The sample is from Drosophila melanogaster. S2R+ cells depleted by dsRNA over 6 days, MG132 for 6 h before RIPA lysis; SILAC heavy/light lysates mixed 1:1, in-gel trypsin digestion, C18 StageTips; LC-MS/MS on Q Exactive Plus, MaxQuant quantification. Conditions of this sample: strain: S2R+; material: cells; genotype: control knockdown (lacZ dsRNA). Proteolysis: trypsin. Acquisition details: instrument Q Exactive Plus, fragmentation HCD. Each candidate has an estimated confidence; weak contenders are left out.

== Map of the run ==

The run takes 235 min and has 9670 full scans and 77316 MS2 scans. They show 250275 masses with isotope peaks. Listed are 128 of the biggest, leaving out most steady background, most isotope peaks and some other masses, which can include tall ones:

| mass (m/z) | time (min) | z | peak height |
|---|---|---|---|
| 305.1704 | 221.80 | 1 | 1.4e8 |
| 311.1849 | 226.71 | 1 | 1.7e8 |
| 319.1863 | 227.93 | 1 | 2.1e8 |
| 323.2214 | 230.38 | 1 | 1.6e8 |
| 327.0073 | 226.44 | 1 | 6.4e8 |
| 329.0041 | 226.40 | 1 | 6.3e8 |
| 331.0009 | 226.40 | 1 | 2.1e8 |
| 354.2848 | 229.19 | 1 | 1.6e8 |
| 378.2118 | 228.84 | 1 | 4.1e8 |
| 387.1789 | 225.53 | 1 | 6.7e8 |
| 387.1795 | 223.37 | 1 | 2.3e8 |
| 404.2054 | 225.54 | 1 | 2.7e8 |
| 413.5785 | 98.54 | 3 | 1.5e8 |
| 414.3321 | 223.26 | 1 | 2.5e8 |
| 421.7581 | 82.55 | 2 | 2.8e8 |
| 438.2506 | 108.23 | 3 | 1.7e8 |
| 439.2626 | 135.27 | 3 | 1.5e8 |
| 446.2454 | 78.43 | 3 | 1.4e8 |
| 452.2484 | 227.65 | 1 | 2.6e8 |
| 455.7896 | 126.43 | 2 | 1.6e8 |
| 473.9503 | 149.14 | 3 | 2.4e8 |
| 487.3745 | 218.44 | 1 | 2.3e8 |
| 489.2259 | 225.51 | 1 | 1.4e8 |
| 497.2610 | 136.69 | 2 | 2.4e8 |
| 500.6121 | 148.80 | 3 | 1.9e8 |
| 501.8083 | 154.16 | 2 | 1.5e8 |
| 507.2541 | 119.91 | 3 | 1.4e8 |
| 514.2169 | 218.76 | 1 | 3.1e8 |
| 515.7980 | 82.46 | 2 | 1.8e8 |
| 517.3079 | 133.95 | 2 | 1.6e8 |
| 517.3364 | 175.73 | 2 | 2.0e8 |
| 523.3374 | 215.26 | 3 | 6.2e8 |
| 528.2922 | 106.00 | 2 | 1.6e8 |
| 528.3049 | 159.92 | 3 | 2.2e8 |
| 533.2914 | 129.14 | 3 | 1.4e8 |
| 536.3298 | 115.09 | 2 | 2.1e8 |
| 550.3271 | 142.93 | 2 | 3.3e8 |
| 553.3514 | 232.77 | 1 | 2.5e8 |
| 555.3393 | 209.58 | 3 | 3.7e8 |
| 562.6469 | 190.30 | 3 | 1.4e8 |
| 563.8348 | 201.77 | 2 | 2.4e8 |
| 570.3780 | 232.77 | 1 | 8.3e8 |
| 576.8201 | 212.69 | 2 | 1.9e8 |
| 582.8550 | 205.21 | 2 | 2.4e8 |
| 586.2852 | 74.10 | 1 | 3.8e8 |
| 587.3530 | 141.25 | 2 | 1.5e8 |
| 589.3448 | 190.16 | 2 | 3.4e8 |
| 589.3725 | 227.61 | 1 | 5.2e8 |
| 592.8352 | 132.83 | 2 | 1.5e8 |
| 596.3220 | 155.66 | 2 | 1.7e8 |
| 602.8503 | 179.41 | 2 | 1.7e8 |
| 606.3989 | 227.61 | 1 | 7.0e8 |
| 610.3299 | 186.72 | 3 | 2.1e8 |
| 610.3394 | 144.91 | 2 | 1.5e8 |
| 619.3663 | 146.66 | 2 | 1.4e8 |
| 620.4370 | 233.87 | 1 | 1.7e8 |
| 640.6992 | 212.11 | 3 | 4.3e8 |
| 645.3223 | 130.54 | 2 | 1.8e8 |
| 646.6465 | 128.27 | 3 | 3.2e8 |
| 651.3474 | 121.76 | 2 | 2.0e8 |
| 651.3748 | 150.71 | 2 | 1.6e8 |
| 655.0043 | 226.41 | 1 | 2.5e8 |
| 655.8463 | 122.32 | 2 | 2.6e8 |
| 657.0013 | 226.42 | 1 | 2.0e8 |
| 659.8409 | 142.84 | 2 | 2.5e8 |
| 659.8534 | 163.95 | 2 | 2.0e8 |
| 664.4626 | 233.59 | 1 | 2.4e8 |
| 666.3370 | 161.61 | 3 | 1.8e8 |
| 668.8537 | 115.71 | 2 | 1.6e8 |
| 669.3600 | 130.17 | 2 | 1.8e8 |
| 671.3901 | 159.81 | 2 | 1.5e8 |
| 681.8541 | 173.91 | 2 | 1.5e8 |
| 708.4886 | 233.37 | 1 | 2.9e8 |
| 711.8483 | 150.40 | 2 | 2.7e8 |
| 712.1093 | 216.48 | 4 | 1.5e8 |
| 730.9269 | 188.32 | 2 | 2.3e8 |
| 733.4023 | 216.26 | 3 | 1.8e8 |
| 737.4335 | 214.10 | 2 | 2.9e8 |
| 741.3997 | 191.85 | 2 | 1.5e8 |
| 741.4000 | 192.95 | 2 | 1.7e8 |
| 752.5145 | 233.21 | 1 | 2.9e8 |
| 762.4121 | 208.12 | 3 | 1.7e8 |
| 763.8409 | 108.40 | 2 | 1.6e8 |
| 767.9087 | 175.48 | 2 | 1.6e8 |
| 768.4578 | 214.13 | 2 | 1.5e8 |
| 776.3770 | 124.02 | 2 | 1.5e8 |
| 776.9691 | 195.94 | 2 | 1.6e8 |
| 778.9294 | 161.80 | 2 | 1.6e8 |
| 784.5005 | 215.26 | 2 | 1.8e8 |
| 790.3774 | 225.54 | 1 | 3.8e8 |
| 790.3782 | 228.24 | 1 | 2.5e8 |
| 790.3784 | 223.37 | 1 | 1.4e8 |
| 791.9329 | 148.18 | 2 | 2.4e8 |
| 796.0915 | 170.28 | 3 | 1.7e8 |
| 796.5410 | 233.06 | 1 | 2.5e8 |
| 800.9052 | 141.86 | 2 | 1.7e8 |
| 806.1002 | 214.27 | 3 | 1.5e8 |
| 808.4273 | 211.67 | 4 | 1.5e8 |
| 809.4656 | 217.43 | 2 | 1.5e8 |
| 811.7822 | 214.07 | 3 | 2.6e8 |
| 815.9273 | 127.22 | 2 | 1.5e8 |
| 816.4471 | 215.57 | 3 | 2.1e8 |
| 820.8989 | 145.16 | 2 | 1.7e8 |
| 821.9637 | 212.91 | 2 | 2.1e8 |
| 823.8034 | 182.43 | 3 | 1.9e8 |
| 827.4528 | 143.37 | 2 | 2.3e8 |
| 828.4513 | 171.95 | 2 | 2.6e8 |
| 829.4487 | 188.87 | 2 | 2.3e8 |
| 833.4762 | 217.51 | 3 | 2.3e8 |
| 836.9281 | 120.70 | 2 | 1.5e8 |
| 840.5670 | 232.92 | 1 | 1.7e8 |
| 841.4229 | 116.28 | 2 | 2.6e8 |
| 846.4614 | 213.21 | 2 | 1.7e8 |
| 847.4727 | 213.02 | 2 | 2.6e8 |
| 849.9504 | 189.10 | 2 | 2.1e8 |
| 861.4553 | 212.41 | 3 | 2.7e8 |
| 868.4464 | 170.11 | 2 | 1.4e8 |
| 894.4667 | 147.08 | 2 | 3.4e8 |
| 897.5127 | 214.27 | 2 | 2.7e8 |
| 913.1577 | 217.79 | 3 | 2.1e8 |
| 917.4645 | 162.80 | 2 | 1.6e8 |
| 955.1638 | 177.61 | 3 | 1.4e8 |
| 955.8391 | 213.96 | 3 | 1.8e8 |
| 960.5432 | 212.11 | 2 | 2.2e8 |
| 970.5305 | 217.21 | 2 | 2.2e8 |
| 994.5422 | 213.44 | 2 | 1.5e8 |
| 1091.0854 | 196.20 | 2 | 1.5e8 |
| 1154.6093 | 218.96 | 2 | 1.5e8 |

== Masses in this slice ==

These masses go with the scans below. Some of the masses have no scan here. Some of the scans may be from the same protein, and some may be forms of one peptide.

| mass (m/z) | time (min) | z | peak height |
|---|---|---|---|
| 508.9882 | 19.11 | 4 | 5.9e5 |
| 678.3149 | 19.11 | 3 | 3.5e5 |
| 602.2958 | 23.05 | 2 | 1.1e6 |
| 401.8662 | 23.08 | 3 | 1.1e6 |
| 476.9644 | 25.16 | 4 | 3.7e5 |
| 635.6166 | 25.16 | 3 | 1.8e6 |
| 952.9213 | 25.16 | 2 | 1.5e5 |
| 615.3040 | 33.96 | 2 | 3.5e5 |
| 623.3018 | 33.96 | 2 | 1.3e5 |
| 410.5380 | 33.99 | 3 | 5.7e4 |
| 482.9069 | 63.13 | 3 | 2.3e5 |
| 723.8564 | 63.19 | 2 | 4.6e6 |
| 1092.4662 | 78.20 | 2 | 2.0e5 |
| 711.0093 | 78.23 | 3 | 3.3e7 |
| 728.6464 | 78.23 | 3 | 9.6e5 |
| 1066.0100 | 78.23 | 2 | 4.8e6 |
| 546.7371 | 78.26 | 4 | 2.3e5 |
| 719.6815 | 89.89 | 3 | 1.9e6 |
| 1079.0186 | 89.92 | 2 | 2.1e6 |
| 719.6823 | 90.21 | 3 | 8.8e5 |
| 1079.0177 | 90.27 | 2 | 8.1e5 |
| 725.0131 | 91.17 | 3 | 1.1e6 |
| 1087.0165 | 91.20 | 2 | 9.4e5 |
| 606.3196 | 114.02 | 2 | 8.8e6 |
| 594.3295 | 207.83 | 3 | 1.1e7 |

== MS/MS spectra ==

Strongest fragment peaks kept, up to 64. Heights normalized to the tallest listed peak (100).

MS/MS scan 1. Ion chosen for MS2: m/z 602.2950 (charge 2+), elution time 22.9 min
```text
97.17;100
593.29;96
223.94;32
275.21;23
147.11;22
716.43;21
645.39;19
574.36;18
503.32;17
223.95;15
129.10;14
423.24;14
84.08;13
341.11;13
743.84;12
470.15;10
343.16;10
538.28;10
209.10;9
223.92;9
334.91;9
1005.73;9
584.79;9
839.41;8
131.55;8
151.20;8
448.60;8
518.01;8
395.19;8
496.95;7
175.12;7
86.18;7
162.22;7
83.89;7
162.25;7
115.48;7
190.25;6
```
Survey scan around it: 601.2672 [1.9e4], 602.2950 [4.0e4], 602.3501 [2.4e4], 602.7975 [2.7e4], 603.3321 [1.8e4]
Assigned peaks: K-NH3 immonium at 84.08; y1-H2O at 129.10; y1 at 147.11; y2 at 275.21; b4-H2O at 341.11; internal EAAA at 343.16; y8^2+ at 423.24; b5-H2O at 470.15; y4 at 503.32; y5 at 574.36; p-H2O^2+ at 593.29; y6 at 645.39; y7 at 716.43
Leading candidate: EGGDEAAAVEKK (confidence 99%)
Source protein: A-kinase anchor protein 200 (Akap200, Q9VLL3)

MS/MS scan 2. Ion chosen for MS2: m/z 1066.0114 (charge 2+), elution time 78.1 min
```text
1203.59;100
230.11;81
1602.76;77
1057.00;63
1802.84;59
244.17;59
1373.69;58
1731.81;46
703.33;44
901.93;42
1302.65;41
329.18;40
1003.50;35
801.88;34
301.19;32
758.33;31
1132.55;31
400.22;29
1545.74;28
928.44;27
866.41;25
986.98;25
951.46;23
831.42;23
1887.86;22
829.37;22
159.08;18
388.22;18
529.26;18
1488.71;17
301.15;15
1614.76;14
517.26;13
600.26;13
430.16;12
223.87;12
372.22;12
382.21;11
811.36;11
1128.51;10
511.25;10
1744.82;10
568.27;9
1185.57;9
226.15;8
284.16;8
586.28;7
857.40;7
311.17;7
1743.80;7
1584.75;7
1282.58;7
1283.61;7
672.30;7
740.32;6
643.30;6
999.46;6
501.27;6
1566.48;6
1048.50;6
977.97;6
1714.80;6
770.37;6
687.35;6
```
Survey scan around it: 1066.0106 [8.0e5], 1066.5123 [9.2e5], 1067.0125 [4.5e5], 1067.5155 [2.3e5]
Assigned peaks: b2 at 159.08; y2-H2O at 226.15; b3 at 230.11; y2 at 244.17; a4 at 301.19; b4-H2O at 311.17; b4 at 329.18; a5 at 372.22; b5-H2O at 382.21; y4 at 388.22; b5 at 400.22; a6 at 501.27; b6-H2O at 511.25; y5 at 517.26; b6 at 529.26; b7-H2O at 568.27; b7 at 586.28; b8 at 643.30; y14^2+ at 687.35; y7 at 703.33; b9-H2O at 740.32; b9 at 758.33; y17^2+ at 801.88; b10-H2O at 811.36; b10 at 829.37; y8 at 831.42; y18-H2O^2+ at 857.40; y18^2+ at 866.41; y19^2+ at 901.93; b11 at 928.44; y20^2+ at 951.46; y21-H2O^2+ at 977.97; y21^2+ at 986.98; y10 at 1003.50; p-H2O^2+ at 1057.00; b13 at 1128.51; y11 at 1132.55; y12-H2O at 1185.57; y12 at 1203.59; b15-H2O at 1282.58; y13 at 1302.65; y14 at 1373.69; y15 at 1488.71; y16 at 1545.74; y17-H2O at 1584.75; y17 at 1602.76; b18 at 1614.76; y18 at 1731.81; b19 at 1743.80; b19 iso1 at 1744.82; y19 at 1802.84; b21 at 1887.86
Leading candidate: SAAVAEGGDAVAETAKGEEGSPK (confidence 99%)
Source protein: A-kinase anchor protein 200 (Akap200, Q9VLL3)

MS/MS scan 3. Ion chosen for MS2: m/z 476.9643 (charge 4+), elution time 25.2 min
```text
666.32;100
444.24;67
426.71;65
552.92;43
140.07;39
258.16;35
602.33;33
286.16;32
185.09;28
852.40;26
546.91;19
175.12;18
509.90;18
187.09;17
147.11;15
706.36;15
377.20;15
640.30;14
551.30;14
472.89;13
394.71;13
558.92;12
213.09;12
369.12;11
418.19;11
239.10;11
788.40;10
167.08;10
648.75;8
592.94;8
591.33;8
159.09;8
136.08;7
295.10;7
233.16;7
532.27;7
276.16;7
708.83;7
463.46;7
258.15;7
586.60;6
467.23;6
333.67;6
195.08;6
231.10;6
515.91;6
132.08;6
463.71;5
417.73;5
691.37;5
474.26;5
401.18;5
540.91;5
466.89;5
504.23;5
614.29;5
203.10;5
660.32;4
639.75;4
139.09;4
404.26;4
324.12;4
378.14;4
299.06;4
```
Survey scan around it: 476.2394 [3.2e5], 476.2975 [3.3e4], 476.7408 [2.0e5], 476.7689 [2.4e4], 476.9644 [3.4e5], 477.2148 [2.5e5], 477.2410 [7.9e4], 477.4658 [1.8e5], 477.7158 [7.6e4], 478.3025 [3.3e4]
Assigned peaks: y1 at 147.11; a2 at 203.10; b2-H2O at 213.09; b2 at 231.10; y2-H2O at 258.15; y2 at 276.16; y3 at 377.20; y7^2+ at 417.73; y12^3+ at 472.89; y13^3+ at 515.91; y9^2+ at 532.27; y14^3+ at 558.92; y5 at 591.33; y11^2+ at 640.30; b11-H2O^2+ at 648.75; y6 at 706.36; y12^2+ at 708.83
Leading candidate: ETEEHSENDKDLTTEK (confidence 99%)
Source protein: A-kinase anchor protein 200 (Akap200, Q9VLL3)
Probable second peptide in the scan: VWDM(ox)TKR, 2+, precursor 476.24. Ions: y1 at 175.12; b2 at 286.16; b3 at 401.18; y3 at 404.26; y4 at 551.30; y5 at 666.32; y6 at 852.40

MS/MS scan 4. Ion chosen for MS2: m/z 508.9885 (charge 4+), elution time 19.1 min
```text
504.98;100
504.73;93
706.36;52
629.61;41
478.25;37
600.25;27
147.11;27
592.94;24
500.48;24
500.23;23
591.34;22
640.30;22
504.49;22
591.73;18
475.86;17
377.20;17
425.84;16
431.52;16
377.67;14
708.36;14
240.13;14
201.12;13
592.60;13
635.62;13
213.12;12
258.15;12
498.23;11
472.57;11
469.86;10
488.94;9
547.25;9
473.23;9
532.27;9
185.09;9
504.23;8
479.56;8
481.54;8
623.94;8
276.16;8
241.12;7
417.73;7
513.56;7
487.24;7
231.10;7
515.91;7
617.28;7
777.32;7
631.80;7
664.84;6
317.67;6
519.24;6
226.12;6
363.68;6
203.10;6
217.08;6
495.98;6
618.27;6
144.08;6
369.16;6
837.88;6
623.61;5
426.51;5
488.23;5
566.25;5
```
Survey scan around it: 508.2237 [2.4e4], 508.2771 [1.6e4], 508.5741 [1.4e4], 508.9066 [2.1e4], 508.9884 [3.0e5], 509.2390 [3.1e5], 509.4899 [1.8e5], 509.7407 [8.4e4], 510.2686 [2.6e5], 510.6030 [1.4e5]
Against scan 3, the neutral mass is about 128.10 Da heavier. Shared peaks include scan 3's y2, y3, y5, y6, y7^2+, y9^2+, y11^2+ and y13^3+.
Assigned peaks: y1 at 147.11; internal TT-H2O at 185.09; internal TT at 203.10; internal SE at 217.08; internal ET at 231.10; b2-H2O at 240.13; b2-NH3 at 241.12; b2 at 258.15; y2 at 276.16; b6-NH3^2+ at 369.16; y3 at 377.20; b6^2+ at 377.67; y7^2+ at 417.73; y4 at 478.25; b12^3+ at 481.54; b4 at 488.23; p-H2O^4+ at 504.49; p-NH3^4+ at 504.73; p-NH3^4+ iso1 at 504.98; y13^3+ at 515.91; b13^3+ at 519.24; y9^2+ at 532.27; y5 at 591.34; b10-NH3^2+ at 591.73; y15^3+ at 592.60; y15^3+ iso1 at 592.94; b10^2+ at 600.25; b5 at 617.28; b16^3+ at 629.61; y16^3+ at 635.62; y11^2+ at 640.30; y6 at 706.36; y14^2+ at 837.88
Leading candidate: KETEEHSENDKDLTTEK (confidence 99%)
Source protein: A-kinase anchor protein 200 (Akap200, Q9VLL3)

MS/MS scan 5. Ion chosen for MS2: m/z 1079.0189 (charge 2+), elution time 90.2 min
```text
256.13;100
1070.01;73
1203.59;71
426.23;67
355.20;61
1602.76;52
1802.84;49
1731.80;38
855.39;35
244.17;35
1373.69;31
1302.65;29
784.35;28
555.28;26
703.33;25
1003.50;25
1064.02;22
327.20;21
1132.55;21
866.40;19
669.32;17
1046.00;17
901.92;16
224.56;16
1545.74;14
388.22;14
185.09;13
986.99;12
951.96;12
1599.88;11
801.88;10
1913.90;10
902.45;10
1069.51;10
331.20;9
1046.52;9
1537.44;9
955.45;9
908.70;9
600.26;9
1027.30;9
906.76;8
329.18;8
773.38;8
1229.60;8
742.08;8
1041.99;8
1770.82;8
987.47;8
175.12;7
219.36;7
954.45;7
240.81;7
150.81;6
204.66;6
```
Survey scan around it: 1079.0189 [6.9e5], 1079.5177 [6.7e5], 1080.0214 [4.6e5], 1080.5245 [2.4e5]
Against scan 2, the neutral mass is about 26.01 Da heavier. Recurring here: that scan's y14, y16, y17, y17^2+, y18, y18^2+, y19 and y19^2+. Moved by the same mass: that scan's b2 to 185.09, b3 to 256.13, b4 to 355.20, b5 to 426.23, b6 to 555.28.
Assigned peaks: b2 at 185.09; y2 at 244.17; b3 at 256.13; a4 at 327.20; y3 at 331.20; b4 at 355.20; y4 at 388.22; b5 at 426.23; b6 at 555.28; b8 at 669.32; y7 at 703.33; y16^2+ at 773.38; b9 at 784.35; y17^2+ at 801.88; b10 at 855.39; y18^2+ at 866.40; y19^2+ at 901.92; y9 at 902.45; b11 at 954.45; y10 at 1003.50; p-H2O^2+ at 1070.01; y11 at 1132.55; y12 at 1203.59; y13 at 1302.65; y14 at 1373.69; y16 at 1545.74; y17 at 1602.76; y18 at 1731.80; y19 at 1802.84
Leading candidate: (+26)-SAAVAEGGDAVAETAKGEEGSPK (confidence 90%)
Source protein: A-kinase anchor protein 200 (Akap200, Q9VLL3)

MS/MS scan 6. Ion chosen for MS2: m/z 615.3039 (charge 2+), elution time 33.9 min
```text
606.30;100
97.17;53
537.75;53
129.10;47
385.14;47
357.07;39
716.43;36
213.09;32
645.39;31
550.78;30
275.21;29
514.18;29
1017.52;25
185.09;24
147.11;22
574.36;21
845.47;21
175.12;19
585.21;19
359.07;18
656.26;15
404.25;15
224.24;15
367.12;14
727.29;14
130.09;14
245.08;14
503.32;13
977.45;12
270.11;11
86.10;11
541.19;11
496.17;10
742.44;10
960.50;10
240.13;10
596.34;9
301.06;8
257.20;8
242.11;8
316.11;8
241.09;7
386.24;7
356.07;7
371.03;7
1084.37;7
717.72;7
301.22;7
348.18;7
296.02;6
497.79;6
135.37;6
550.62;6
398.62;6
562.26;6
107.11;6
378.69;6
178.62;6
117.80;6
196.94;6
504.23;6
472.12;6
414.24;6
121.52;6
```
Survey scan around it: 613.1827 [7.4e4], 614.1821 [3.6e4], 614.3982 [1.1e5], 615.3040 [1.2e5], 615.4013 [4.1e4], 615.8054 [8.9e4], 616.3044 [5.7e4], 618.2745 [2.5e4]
Relative to scan 1, this peptide measures about 26.02 Da heavier. Shared peaks include that scan's y1, y2, y4, y5, y6 and y7.
Assigned peaks: y1-H2O at 129.10; y1-NH3 at 130.09; y1 at 147.11; a2 at 185.09; b2 at 213.09; a3 at 242.11; internal DE at 245.08; y2-H2O at 257.20; b3 at 270.11; y2 at 275.21; internal DEA at 316.11; b4-H2O at 367.12; b4 at 385.14; y3-H2O at 386.24; y3 at 404.25; y8-H2O^2+ at 414.24; b5-H2O at 496.17; y4 at 503.32; b5 at 514.18; y5 at 574.36; b6 at 585.21; p-H2O^2+ at 606.30; y6 at 645.39; b7 at 656.26; y7 at 716.43; b8 at 727.29; y8 at 845.47; y9 at 960.50; y10 at 1017.52
Leading candidate: (+26)-EGGDEAAAVEKK (confidence 85%)
Source protein: A-kinase anchor protein 200 (Akap200, Q9VLL3)

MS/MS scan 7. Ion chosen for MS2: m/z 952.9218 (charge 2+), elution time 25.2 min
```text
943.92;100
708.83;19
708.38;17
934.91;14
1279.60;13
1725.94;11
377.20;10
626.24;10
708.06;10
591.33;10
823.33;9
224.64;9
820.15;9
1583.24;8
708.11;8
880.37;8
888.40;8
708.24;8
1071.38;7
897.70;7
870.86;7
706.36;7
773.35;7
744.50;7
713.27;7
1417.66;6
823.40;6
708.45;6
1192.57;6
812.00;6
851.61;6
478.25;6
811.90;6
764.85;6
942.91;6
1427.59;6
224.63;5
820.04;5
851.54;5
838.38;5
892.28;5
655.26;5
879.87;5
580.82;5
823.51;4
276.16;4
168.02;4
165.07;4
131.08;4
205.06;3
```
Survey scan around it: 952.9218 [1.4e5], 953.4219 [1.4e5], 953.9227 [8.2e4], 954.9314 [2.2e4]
The same neutral mass as scan 3, at another charge and at about the same time. Recurring here: that scan's y2, y3, y5, y6 and y12^2+.
Assigned peaks: y2 at 276.16; y3 at 377.20; y4 at 478.25; y5 at 591.33; b5 at 626.24; y6 at 706.36; y12^2+ at 708.83; b6 at 713.27; y13-NH3^2+ at 764.85; y13^2+ at 773.35; b15-H2O^2+ at 870.86; b15^2+ at 879.87; b15^2+ iso1 at 880.37; y15^2+ at 888.40; p-H2O^2+ at 943.92; b9 at 1071.38; y10 at 1192.57; y11 at 1279.60; b12 at 1427.59
Leading candidate: ETEEHSENDKDLTTEK (confidence 99%)
Source protein: A-kinase anchor protein 200 (Akap200, Q9VLL3)

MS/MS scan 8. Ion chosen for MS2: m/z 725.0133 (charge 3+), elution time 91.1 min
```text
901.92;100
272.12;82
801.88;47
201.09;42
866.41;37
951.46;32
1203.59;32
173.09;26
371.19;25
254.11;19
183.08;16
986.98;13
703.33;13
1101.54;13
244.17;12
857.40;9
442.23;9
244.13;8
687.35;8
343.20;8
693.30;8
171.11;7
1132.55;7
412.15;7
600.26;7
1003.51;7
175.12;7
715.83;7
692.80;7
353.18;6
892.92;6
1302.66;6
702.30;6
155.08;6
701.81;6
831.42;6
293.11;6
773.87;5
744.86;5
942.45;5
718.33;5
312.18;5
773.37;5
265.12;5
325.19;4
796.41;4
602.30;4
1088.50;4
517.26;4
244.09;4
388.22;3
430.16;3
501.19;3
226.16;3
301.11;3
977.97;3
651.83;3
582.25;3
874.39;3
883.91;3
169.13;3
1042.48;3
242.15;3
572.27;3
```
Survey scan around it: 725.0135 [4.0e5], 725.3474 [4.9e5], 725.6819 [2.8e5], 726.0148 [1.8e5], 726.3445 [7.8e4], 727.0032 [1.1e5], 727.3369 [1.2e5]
Against scan 2, the neutral mass is about 42.01 Da heavier. The peaks in common include scan 2's y12, y13, y14^2+, y17^2+, y18^2+, y19^2+, y20^2+ and y21^2+. Moved by the same mass: scan 2's b2 to 201.09, b3 to 272.12, b4 to 371.19, b5 to 442.23.
Assigned peaks: internal AV at 171.11; a2 at 173.09; b2-H2O at 183.08; b2 at 201.09; y2-H2O at 226.16; internal AAV at 242.15; internal EGG at 244.09; a3 at 244.13; y2 at 244.17; b3-H2O at 254.11; b3 at 272.12; internal GGDA at 301.11; a4 at 343.20; b4-H2O at 353.18; b4 at 371.19; y4 at 388.22; b5 at 442.23; y5 at 517.26; y12^2+ at 602.30; y13^2+ at 651.83; y14^2+ at 687.35; y7 at 703.33; y15^2+ at 744.86; y16^2+ at 773.37; y16^2+ iso1 at 773.87; y17^2+ at 801.88; y8 at 831.42; y18-H2O^2+ at 857.40; y18^2+ at 866.41; y19-H2O^2+ at 892.92; y19^2+ at 901.92; y20-H2O^2+ at 942.45; y20^2+ at 951.46; y21-H2O^2+ at 977.97; y21^2+ at 986.98; y10 at 1003.51; y11 at 1132.55; y12 at 1203.59; y13 at 1302.66
Leading candidate: (ac)-SAAVAEGGDAVAETAKGEEGSPK (confidence 80%)
Source protein: A-kinase anchor protein 200 (Akap200, Q9VLL3), if the peptide is right

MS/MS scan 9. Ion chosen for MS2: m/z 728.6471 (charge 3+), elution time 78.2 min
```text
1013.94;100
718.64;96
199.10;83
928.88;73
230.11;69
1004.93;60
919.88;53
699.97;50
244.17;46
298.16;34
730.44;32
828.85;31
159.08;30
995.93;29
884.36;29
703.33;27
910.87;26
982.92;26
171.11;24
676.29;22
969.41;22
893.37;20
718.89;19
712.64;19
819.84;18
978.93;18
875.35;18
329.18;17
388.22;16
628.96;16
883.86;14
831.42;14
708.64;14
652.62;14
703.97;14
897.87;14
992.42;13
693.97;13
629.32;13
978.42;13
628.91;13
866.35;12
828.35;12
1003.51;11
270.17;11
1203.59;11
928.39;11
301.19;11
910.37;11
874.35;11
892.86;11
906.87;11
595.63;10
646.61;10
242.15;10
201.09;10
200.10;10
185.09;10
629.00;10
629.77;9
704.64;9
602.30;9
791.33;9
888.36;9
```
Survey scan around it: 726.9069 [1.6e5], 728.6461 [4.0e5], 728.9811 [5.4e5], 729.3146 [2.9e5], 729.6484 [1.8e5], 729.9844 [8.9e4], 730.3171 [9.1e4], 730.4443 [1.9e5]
Relative to scan 2, this peptide measures about 52.91 Da heavier. The peaks in common include that scan's b3, b4, y2, y4, y7, y8, y10 and y12. Moved by the same mass, divided by the ion's charge: scan 2's y17^2+ to 828.35, y18^2+ to 892.86, y19^2+ to 928.39.
Assigned peaks: b2 at 159.08; b3 at 230.11; internal AAV at 242.15; y2 at 244.17; a4 at 301.19; b4 at 329.18; y4 at 388.22; y12^2+ at 602.30; y7 at 703.33; y17^2+ at 828.35; y8 at 831.42; y18-H2O^2+ at 883.86; y18-H2O^2+ iso1 at 884.36; y18^2+ at 892.86; y18^2+ iso1 at 893.37; y19^2+ at 928.39; y10 at 1003.51; y12 at 1203.59
Leading candidate: SAAVAEGGDAVAETAKGEEGSPK + an iron(III) ion in place of three protons (+52.911 Da) (site open) (confidence 90%)
Source protein: A-kinase anchor protein 200 (Akap200, Q9VLL3)

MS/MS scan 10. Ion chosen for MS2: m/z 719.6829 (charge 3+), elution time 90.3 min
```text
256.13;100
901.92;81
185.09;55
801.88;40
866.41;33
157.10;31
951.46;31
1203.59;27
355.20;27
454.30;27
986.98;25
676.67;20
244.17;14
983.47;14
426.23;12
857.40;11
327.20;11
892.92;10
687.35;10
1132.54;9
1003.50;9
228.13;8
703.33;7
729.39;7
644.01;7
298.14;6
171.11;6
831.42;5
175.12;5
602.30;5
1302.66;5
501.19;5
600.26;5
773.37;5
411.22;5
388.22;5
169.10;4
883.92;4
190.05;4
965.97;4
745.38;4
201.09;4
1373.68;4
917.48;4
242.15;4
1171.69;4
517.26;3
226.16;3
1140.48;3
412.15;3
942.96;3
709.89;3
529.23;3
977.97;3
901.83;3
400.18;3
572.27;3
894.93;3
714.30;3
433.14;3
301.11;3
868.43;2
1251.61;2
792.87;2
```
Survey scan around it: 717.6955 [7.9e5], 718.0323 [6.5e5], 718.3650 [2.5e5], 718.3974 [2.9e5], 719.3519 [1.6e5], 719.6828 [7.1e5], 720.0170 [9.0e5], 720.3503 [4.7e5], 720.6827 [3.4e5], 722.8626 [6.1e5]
Same neutral mass as scan 5, in a different charge state and at about the same time. Shared peaks include that scan's y11, y12, y13, y14, y16^2+, y17^2+, y18^2+ and y19^2+.
Assigned peaks: a2 at 157.10; internal AV at 171.11; b2 at 185.09; internal AE at 201.09; y2-H2O at 226.16; a3 at 228.13; internal AAV at 242.15; y2 at 244.17; b3 at 256.13; internal GGDA at 301.11; a4 at 327.20; b4 at 355.20; y4 at 388.22; b5 at 426.23; y5 at 517.26; y12^2+ at 602.30; y14^2+ at 687.35; y7 at 703.33; y16^2+ at 773.37; y17-H2O^2+ at 792.87; y17^2+ at 801.88; y8 at 831.42; y18-H2O^2+ at 857.40; y18^2+ at 866.41; y19-H2O^2+ at 892.92; y19^2+ at 901.92; y20^2+ at 951.46; y21-H2O^2+ at 977.97; y21^2+ at 986.98; y10 at 1003.50; y11 at 1132.54; y12 at 1203.59; y13 at 1302.66; y14 at 1373.68
Leading candidate: (+26)-SAAVAEGGDAVAETAKGEEGSPK (confidence 85%)
Source protein: A-kinase anchor protein 200 (Akap200, Q9VLL3)

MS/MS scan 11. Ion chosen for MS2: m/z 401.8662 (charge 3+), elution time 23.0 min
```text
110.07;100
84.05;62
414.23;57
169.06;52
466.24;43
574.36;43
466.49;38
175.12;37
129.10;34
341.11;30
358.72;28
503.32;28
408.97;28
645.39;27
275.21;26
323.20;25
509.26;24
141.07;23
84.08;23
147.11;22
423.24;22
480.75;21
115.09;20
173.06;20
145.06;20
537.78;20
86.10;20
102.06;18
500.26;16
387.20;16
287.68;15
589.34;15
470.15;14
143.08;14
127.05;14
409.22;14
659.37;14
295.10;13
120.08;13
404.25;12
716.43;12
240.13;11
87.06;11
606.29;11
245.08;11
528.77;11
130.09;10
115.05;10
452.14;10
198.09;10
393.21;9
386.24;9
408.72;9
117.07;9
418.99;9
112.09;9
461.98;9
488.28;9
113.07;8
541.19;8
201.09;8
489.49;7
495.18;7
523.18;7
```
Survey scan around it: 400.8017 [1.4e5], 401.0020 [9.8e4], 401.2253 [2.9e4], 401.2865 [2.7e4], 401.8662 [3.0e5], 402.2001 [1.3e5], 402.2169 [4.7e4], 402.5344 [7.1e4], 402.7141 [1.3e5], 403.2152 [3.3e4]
The same neutral mass as scan 1, at another charge and at about the same time. The peaks in common include that scan's y1, y2, y4, y5, y6, y7 and y8^2+.
Assigned peaks: E-H2O immonium at 84.05; K-NH3 immonium at 84.08; internal GG-CO at 87.06; a1 at 102.06; internal GG at 115.05; internal AA-CO at 115.09; y1-H2O at 129.10; y1-NH3 at 130.09; internal AA at 143.08; internal GD-CO at 145.06; y1 at 147.11; b2-H2O at 169.06; internal GD at 173.06; internal EA at 201.09; internal DE at 245.08; y2 at 275.21; y5^2+ at 287.68; y6^2+ at 323.20; b4-H2O at 341.11; y7^2+ at 358.72; y3-H2O at 386.24; y3 at 404.25; y8-H2O^2+ at 414.23; y8^2+ at 423.24; b5-H2O at 470.15; y9^2+ at 480.75; y10-H2O^2+ at 500.26; y4 at 503.32; y10^2+ at 509.26; y11-H2O^2+ at 528.77; y11^2+ at 537.78; b6-H2O at 541.19; y5 at 574.36; y6 at 645.39; y7 at 716.43
Leading candidate: EGGDEAAAVEKK (confidence 99%)
Source protein: A-kinase anchor protein 200 (Akap200, Q9VLL3)

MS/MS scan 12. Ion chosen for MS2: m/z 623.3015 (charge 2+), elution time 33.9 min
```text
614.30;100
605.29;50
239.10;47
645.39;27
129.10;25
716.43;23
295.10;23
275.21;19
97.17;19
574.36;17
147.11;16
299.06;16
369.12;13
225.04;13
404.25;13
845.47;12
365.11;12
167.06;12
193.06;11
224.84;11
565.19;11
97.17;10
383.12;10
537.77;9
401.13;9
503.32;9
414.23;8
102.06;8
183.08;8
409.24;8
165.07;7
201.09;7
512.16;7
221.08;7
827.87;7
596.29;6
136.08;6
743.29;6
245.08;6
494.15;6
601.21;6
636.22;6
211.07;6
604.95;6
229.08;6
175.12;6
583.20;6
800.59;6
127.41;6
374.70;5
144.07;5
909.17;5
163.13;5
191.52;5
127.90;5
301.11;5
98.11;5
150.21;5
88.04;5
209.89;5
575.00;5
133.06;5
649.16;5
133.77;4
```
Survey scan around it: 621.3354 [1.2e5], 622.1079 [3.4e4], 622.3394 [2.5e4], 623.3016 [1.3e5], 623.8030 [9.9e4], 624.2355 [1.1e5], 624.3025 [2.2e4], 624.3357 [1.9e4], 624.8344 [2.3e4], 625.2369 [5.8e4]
Compared with scan 11, the neutral mass is about 42.01 Da heavier. The peaks in common include that scan's y1, y2, y3, y4, y5, y6, y7 and y11^2+.
Assigned peaks: D immonium at 88.04; E immonium at 102.06; y1-H2O at 129.10; a1 at 144.07; y1 at 147.11; a2 at 201.09; b2-H2O at 211.07; b2 at 229.08; internal DE at 245.08; y2 at 275.21; b4-H2O at 383.12; b4 at 401.13; y3 at 404.25; y8-H2O^2+ at 414.23; y4 at 503.32; b5-H2O at 512.16; y11^2+ at 537.77; y5 at 574.36; b6-H2O at 583.20; b6 at 601.21; p-H2O^2+ at 614.30; y6 at 645.39; y7 at 716.43; b8 at 743.29; y8 at 845.47
Leading candidate: (ac)-EGGDEAAAVEKK (confidence 80%)
Source protein: A-kinase anchor protein 200 (Akap200, Q9VLL3), if the peptide is right

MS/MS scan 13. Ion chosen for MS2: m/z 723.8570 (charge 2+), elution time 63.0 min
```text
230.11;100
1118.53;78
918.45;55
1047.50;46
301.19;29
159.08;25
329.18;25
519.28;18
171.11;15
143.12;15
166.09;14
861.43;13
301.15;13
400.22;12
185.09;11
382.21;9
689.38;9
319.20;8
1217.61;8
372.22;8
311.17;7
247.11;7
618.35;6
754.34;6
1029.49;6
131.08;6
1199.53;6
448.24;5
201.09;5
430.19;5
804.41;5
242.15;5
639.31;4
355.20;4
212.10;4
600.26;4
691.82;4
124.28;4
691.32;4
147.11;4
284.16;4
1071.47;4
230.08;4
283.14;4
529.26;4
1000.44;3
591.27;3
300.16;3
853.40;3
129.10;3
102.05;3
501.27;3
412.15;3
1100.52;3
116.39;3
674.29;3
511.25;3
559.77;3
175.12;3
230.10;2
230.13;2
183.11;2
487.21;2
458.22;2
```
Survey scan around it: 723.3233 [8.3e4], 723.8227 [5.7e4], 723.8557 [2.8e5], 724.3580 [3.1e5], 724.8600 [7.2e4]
Against scan 2, the neutral mass is about 684.31 Da lighter. Shared peaks include scan 2's b2, b3, b4, b5 and b6. Moved by the same mass: scan 2's y8 to 147.11 (y1 here), y10 to 319.20 (y3 here), y11 to 448.24 (y4 here), y12 to 519.28 (y5 here), y13 to 618.35 (y6 here).
Assigned peaks: y1-H2O at 129.10; a2 at 131.08; internal AV-CO at 143.12; y1 at 147.11; b2 at 159.08; internal AV at 171.11; internal AE at 201.09; b3-H2O at 212.10; b3 at 230.11; internal AAV at 242.15; internal VAE at 300.16; y3-H2O at 301.19; b4-H2O at 311.17; y3 at 319.20; b4 at 329.18; a5 at 372.22; b5-H2O at 382.21; b5 at 400.22; y4 at 448.24; y5-H2O at 501.27; b6-H2O at 511.25; y5 at 519.28; b6 at 529.26; y12^2+ at 559.77; y6 at 618.35; y7 at 689.38; y8 at 804.41; y9 at 861.43; y10 at 918.45; y11-H2O at 1029.49; y11 at 1047.50; y12-H2O at 1100.52; y12 at 1118.53; y13 at 1217.61
Leading candidate: SAAVAEGGDAVAETAK (confidence 99%)
Source protein: A-kinase anchor protein 200 (Akap200, Q9VLL3)
Probable second peptide in the scan: VM(ox)QAM(ox)VDYTAER, 2+, precursor 723.32. Ions: y1 at 175.12; b2 at 247.11; y5 at 639.31; y6 at 754.34; y7 at 853.40; y8 at 1000.44; y9 at 1071.47; y10 at 1199.53

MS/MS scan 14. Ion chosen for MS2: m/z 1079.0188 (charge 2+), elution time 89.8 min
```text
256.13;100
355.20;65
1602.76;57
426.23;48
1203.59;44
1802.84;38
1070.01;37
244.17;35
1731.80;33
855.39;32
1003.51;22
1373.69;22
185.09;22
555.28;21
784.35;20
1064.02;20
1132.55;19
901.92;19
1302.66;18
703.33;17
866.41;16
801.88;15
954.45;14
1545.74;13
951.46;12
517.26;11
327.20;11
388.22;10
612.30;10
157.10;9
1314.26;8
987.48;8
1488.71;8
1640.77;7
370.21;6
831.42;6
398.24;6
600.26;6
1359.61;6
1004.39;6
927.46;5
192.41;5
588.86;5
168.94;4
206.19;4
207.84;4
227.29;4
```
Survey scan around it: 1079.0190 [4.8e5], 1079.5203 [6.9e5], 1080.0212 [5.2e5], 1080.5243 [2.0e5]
Same precursor as scan 5 and at about the same time. The peaks in common include that scan's y14, y16, y17, y17^2+, y18, y18^2+, y19 and y19^2+.
Assigned peaks: a2 at 157.10; b2 at 185.09; y2 at 244.17; b3 at 256.13; a4 at 327.20; b4 at 355.20; y4-H2O at 370.21; y4 at 388.22; a5 at 398.24; b5 at 426.23; y5 at 517.26; b6 at 555.28; b7 at 612.30; y7 at 703.33; b9 at 784.35; y17^2+ at 801.88; y8 at 831.42; b10 at 855.39; y18^2+ at 866.41; y19^2+ at 901.92; y20^2+ at 951.46; b11 at 954.45; y10 at 1003.51; p-H2O^2+ at 1070.01; y11 at 1132.55; y12 at 1203.59; y13 at 1302.66; y14 at 1373.69; y15 at 1488.71; y16 at 1545.74; y17 at 1602.76; b18 at 1640.77; y18 at 1731.80; y19 at 1802.84
Leading candidate: (+26)-SAAVAEGGDAVAETAKGEEGSPK (confidence 90%)
Source protein: A-kinase anchor protein 200 (Akap200, Q9VLL3)

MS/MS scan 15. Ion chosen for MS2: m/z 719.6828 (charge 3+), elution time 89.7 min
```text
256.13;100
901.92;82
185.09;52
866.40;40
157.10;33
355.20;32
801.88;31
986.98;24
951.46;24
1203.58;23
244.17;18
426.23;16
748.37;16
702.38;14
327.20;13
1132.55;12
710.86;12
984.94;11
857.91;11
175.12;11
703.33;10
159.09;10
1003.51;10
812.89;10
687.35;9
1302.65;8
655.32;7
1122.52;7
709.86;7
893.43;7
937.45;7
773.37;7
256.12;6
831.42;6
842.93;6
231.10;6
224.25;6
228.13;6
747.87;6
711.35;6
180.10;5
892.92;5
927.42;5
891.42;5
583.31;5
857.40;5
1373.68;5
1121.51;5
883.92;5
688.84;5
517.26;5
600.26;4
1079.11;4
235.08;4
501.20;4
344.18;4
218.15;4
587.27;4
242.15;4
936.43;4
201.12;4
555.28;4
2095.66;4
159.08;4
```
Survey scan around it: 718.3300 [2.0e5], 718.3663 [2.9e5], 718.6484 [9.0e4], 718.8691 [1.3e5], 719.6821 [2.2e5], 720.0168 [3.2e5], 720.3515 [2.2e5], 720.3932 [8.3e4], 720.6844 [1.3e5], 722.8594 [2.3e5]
Same precursor as scan 10. The peaks in common include that scan's y14, y14^2+, y16^2+, y17^2+, y18^2+, y19^2+, y20^2+ and y21^2+.
Assigned peaks: a2 at 157.10; b2 at 185.09; a3 at 228.13; internal ET at 231.10; internal AAV at 242.15; y2 at 244.17; b3 at 256.13; a4 at 327.20; b4 at 355.20; b5 at 426.23; y5 at 517.26; b6 at 555.28; y14^2+ at 687.35; y7 at 703.33; y16^2+ at 773.37; y17^2+ at 801.88; y8 at 831.42; y18-H2O^2+ at 857.40; y18^2+ at 866.40; y19-H2O^2+ at 892.92; y19-H2O^2+ iso1 at 893.43; y19^2+ at 901.92; b11-H2O at 936.43; y20^2+ at 951.46; y21^2+ at 986.98; y10 at 1003.51; y11 at 1132.55; y12 at 1203.58; y13 at 1302.65; y14 at 1373.68
Leading candidate: (+26)-SAAVAEGGDAVAETAKGEEGSPK (confidence 80%)
Source protein: A-kinase anchor protein 200 (Akap200, Q9VLL3), if the peptide is right

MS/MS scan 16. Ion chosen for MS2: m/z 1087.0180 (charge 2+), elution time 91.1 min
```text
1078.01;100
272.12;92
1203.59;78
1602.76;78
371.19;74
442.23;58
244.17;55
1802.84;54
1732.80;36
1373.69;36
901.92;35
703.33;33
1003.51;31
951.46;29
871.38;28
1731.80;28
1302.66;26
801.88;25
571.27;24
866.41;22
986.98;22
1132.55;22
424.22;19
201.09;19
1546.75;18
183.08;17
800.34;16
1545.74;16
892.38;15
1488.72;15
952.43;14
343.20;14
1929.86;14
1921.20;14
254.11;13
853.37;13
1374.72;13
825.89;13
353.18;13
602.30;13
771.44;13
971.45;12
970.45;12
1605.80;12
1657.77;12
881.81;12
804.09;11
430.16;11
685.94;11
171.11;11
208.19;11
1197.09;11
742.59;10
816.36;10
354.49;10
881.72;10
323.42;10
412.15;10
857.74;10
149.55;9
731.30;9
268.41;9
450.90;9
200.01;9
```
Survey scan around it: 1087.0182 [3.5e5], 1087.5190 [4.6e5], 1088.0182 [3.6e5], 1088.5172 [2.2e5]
Against scan 2, this peptide measures about 42.01 Da heavier. The peaks in common include scan 2's y17, y17^2+, y18, y18^2+, y19, y19^2+, y20^2+ and y21^2+. Moved by the same mass: scan 2's b2 to 201.09, b3 to 272.12, b4 to 371.19, b5 to 442.23, b6 to 571.27.
Assigned peaks: internal AV at 171.11; b2-H2O at 183.08; b2 at 201.09; y2 at 244.17; b3-H2O at 254.11; b3 at 272.12; a4 at 343.20; b4-H2O at 353.18; b4 at 371.19; b5-H2O at 424.22; b5 at 442.23; b6 at 571.27; y7 at 703.33; b9 at 800.34; y17^2+ at 801.88; b10-H2O at 853.37; y18^2+ at 866.41; b10 at 871.38; y19^2+ at 901.92; y20^2+ at 951.46; b11-H2O at 952.43; b11 at 970.45; b11 iso1 at 971.45; y21^2+ at 986.98; y10 at 1003.51; p-H2O^2+ at 1078.01; y11 at 1132.55; y12 at 1203.59; y13 at 1302.66; y14 at 1373.69; y15 at 1488.72; y16 at 1545.74; y16 iso1 at 1546.75; y17 at 1602.76; y18 at 1731.80; y18 iso1 at 1732.80; y19 at 1802.84; b21 at 1929.86
Leading candidate: (ac)-SAAVAEGGDAVAETAKGEEGSPK (confidence 75%)
Source protein: A-kinase anchor protein 200 (Akap200, Q9VLL3), if the peptide is right

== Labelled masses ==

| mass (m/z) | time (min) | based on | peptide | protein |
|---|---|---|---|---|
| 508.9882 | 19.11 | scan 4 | KETEEHSENDKDLTTEK | Akap200 |
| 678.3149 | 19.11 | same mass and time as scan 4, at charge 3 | KETEEHSENDKDLTTEK | Akap200 |
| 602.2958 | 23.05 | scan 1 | EGGDEAAAVEKK | Akap200 |
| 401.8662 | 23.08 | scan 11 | EGGDEAAAVEKK | Akap200 |
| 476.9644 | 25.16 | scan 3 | ETEEHSENDKDLTTEK | Akap200 |
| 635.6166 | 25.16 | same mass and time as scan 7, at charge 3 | ETEEHSENDKDLTTEK | Akap200 |
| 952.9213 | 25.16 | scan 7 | ETEEHSENDKDLTTEK | Akap200 |
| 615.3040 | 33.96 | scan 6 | (+26)-EGGDEAAAVEKK | Akap200 |
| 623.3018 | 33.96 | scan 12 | (ac)-EGGDEAAAVEKK (uncertain) | Akap200, if the peptide is right |
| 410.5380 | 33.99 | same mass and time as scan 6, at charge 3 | (+26)-EGGDEAAAVEKK | Akap200 |
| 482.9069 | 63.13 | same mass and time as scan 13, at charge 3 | SAAVAEGGDAVAETAK | Akap200 |
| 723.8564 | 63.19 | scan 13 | SAAVAEGGDAVAETAK | Akap200 |
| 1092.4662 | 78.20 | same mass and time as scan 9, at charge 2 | SAAVAEGGDAVAETAKGEEGSPK and an iron(III) ion in place of three protons (+52.911 Da), position not fixed by the fragments | Akap200 |
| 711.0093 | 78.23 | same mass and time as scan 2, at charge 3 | SAAVAEGGDAVAETAKGEEGSPK | Akap200 |
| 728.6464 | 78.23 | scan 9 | SAAVAEGGDAVAETAKGEEGSPK with an iron(III) ion in place of three protons (+52.911 Da); the site is not settled | Akap200 |
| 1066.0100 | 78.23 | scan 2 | SAAVAEGGDAVAETAKGEEGSPK | Akap200 |
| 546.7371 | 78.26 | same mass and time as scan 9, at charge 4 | SAAVAEGGDAVAETAKGEEGSPK and an iron(III) ion in place of three protons (+52.911 Da), position not fixed by the fragments | Akap200 |
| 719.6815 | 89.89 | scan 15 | (+26)-SAAVAEGGDAVAETAKGEEGSPK (uncertain) | Akap200, if the peptide is right |
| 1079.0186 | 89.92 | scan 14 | (+26)-SAAVAEGGDAVAETAKGEEGSPK | Akap200 |
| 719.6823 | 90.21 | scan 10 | (+26)-SAAVAEGGDAVAETAKGEEGSPK | Akap200 |
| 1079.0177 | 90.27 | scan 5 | (+26)-SAAVAEGGDAVAETAKGEEGSPK | Akap200 |
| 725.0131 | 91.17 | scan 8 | (ac)-SAAVAEGGDAVAETAKGEEGSPK (uncertain) | Akap200, if the peptide is right |
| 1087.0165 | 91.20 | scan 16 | (ac)-SAAVAEGGDAVAETAKGEEGSPK (uncertain) | Akap200, if the peptide is right |
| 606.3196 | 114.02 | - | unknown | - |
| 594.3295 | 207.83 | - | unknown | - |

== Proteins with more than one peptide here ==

- Scans 1, 2, 3, 4, 5, 6, 7, 9, 10, 11, 13 and 14: 5 peptides of A-kinase anchor protein 200 (Akap200, Q9VLL3). These scans cover residues 52-102 of its 753 residues. Scans 8, 12, 15 and 16 may belong here too.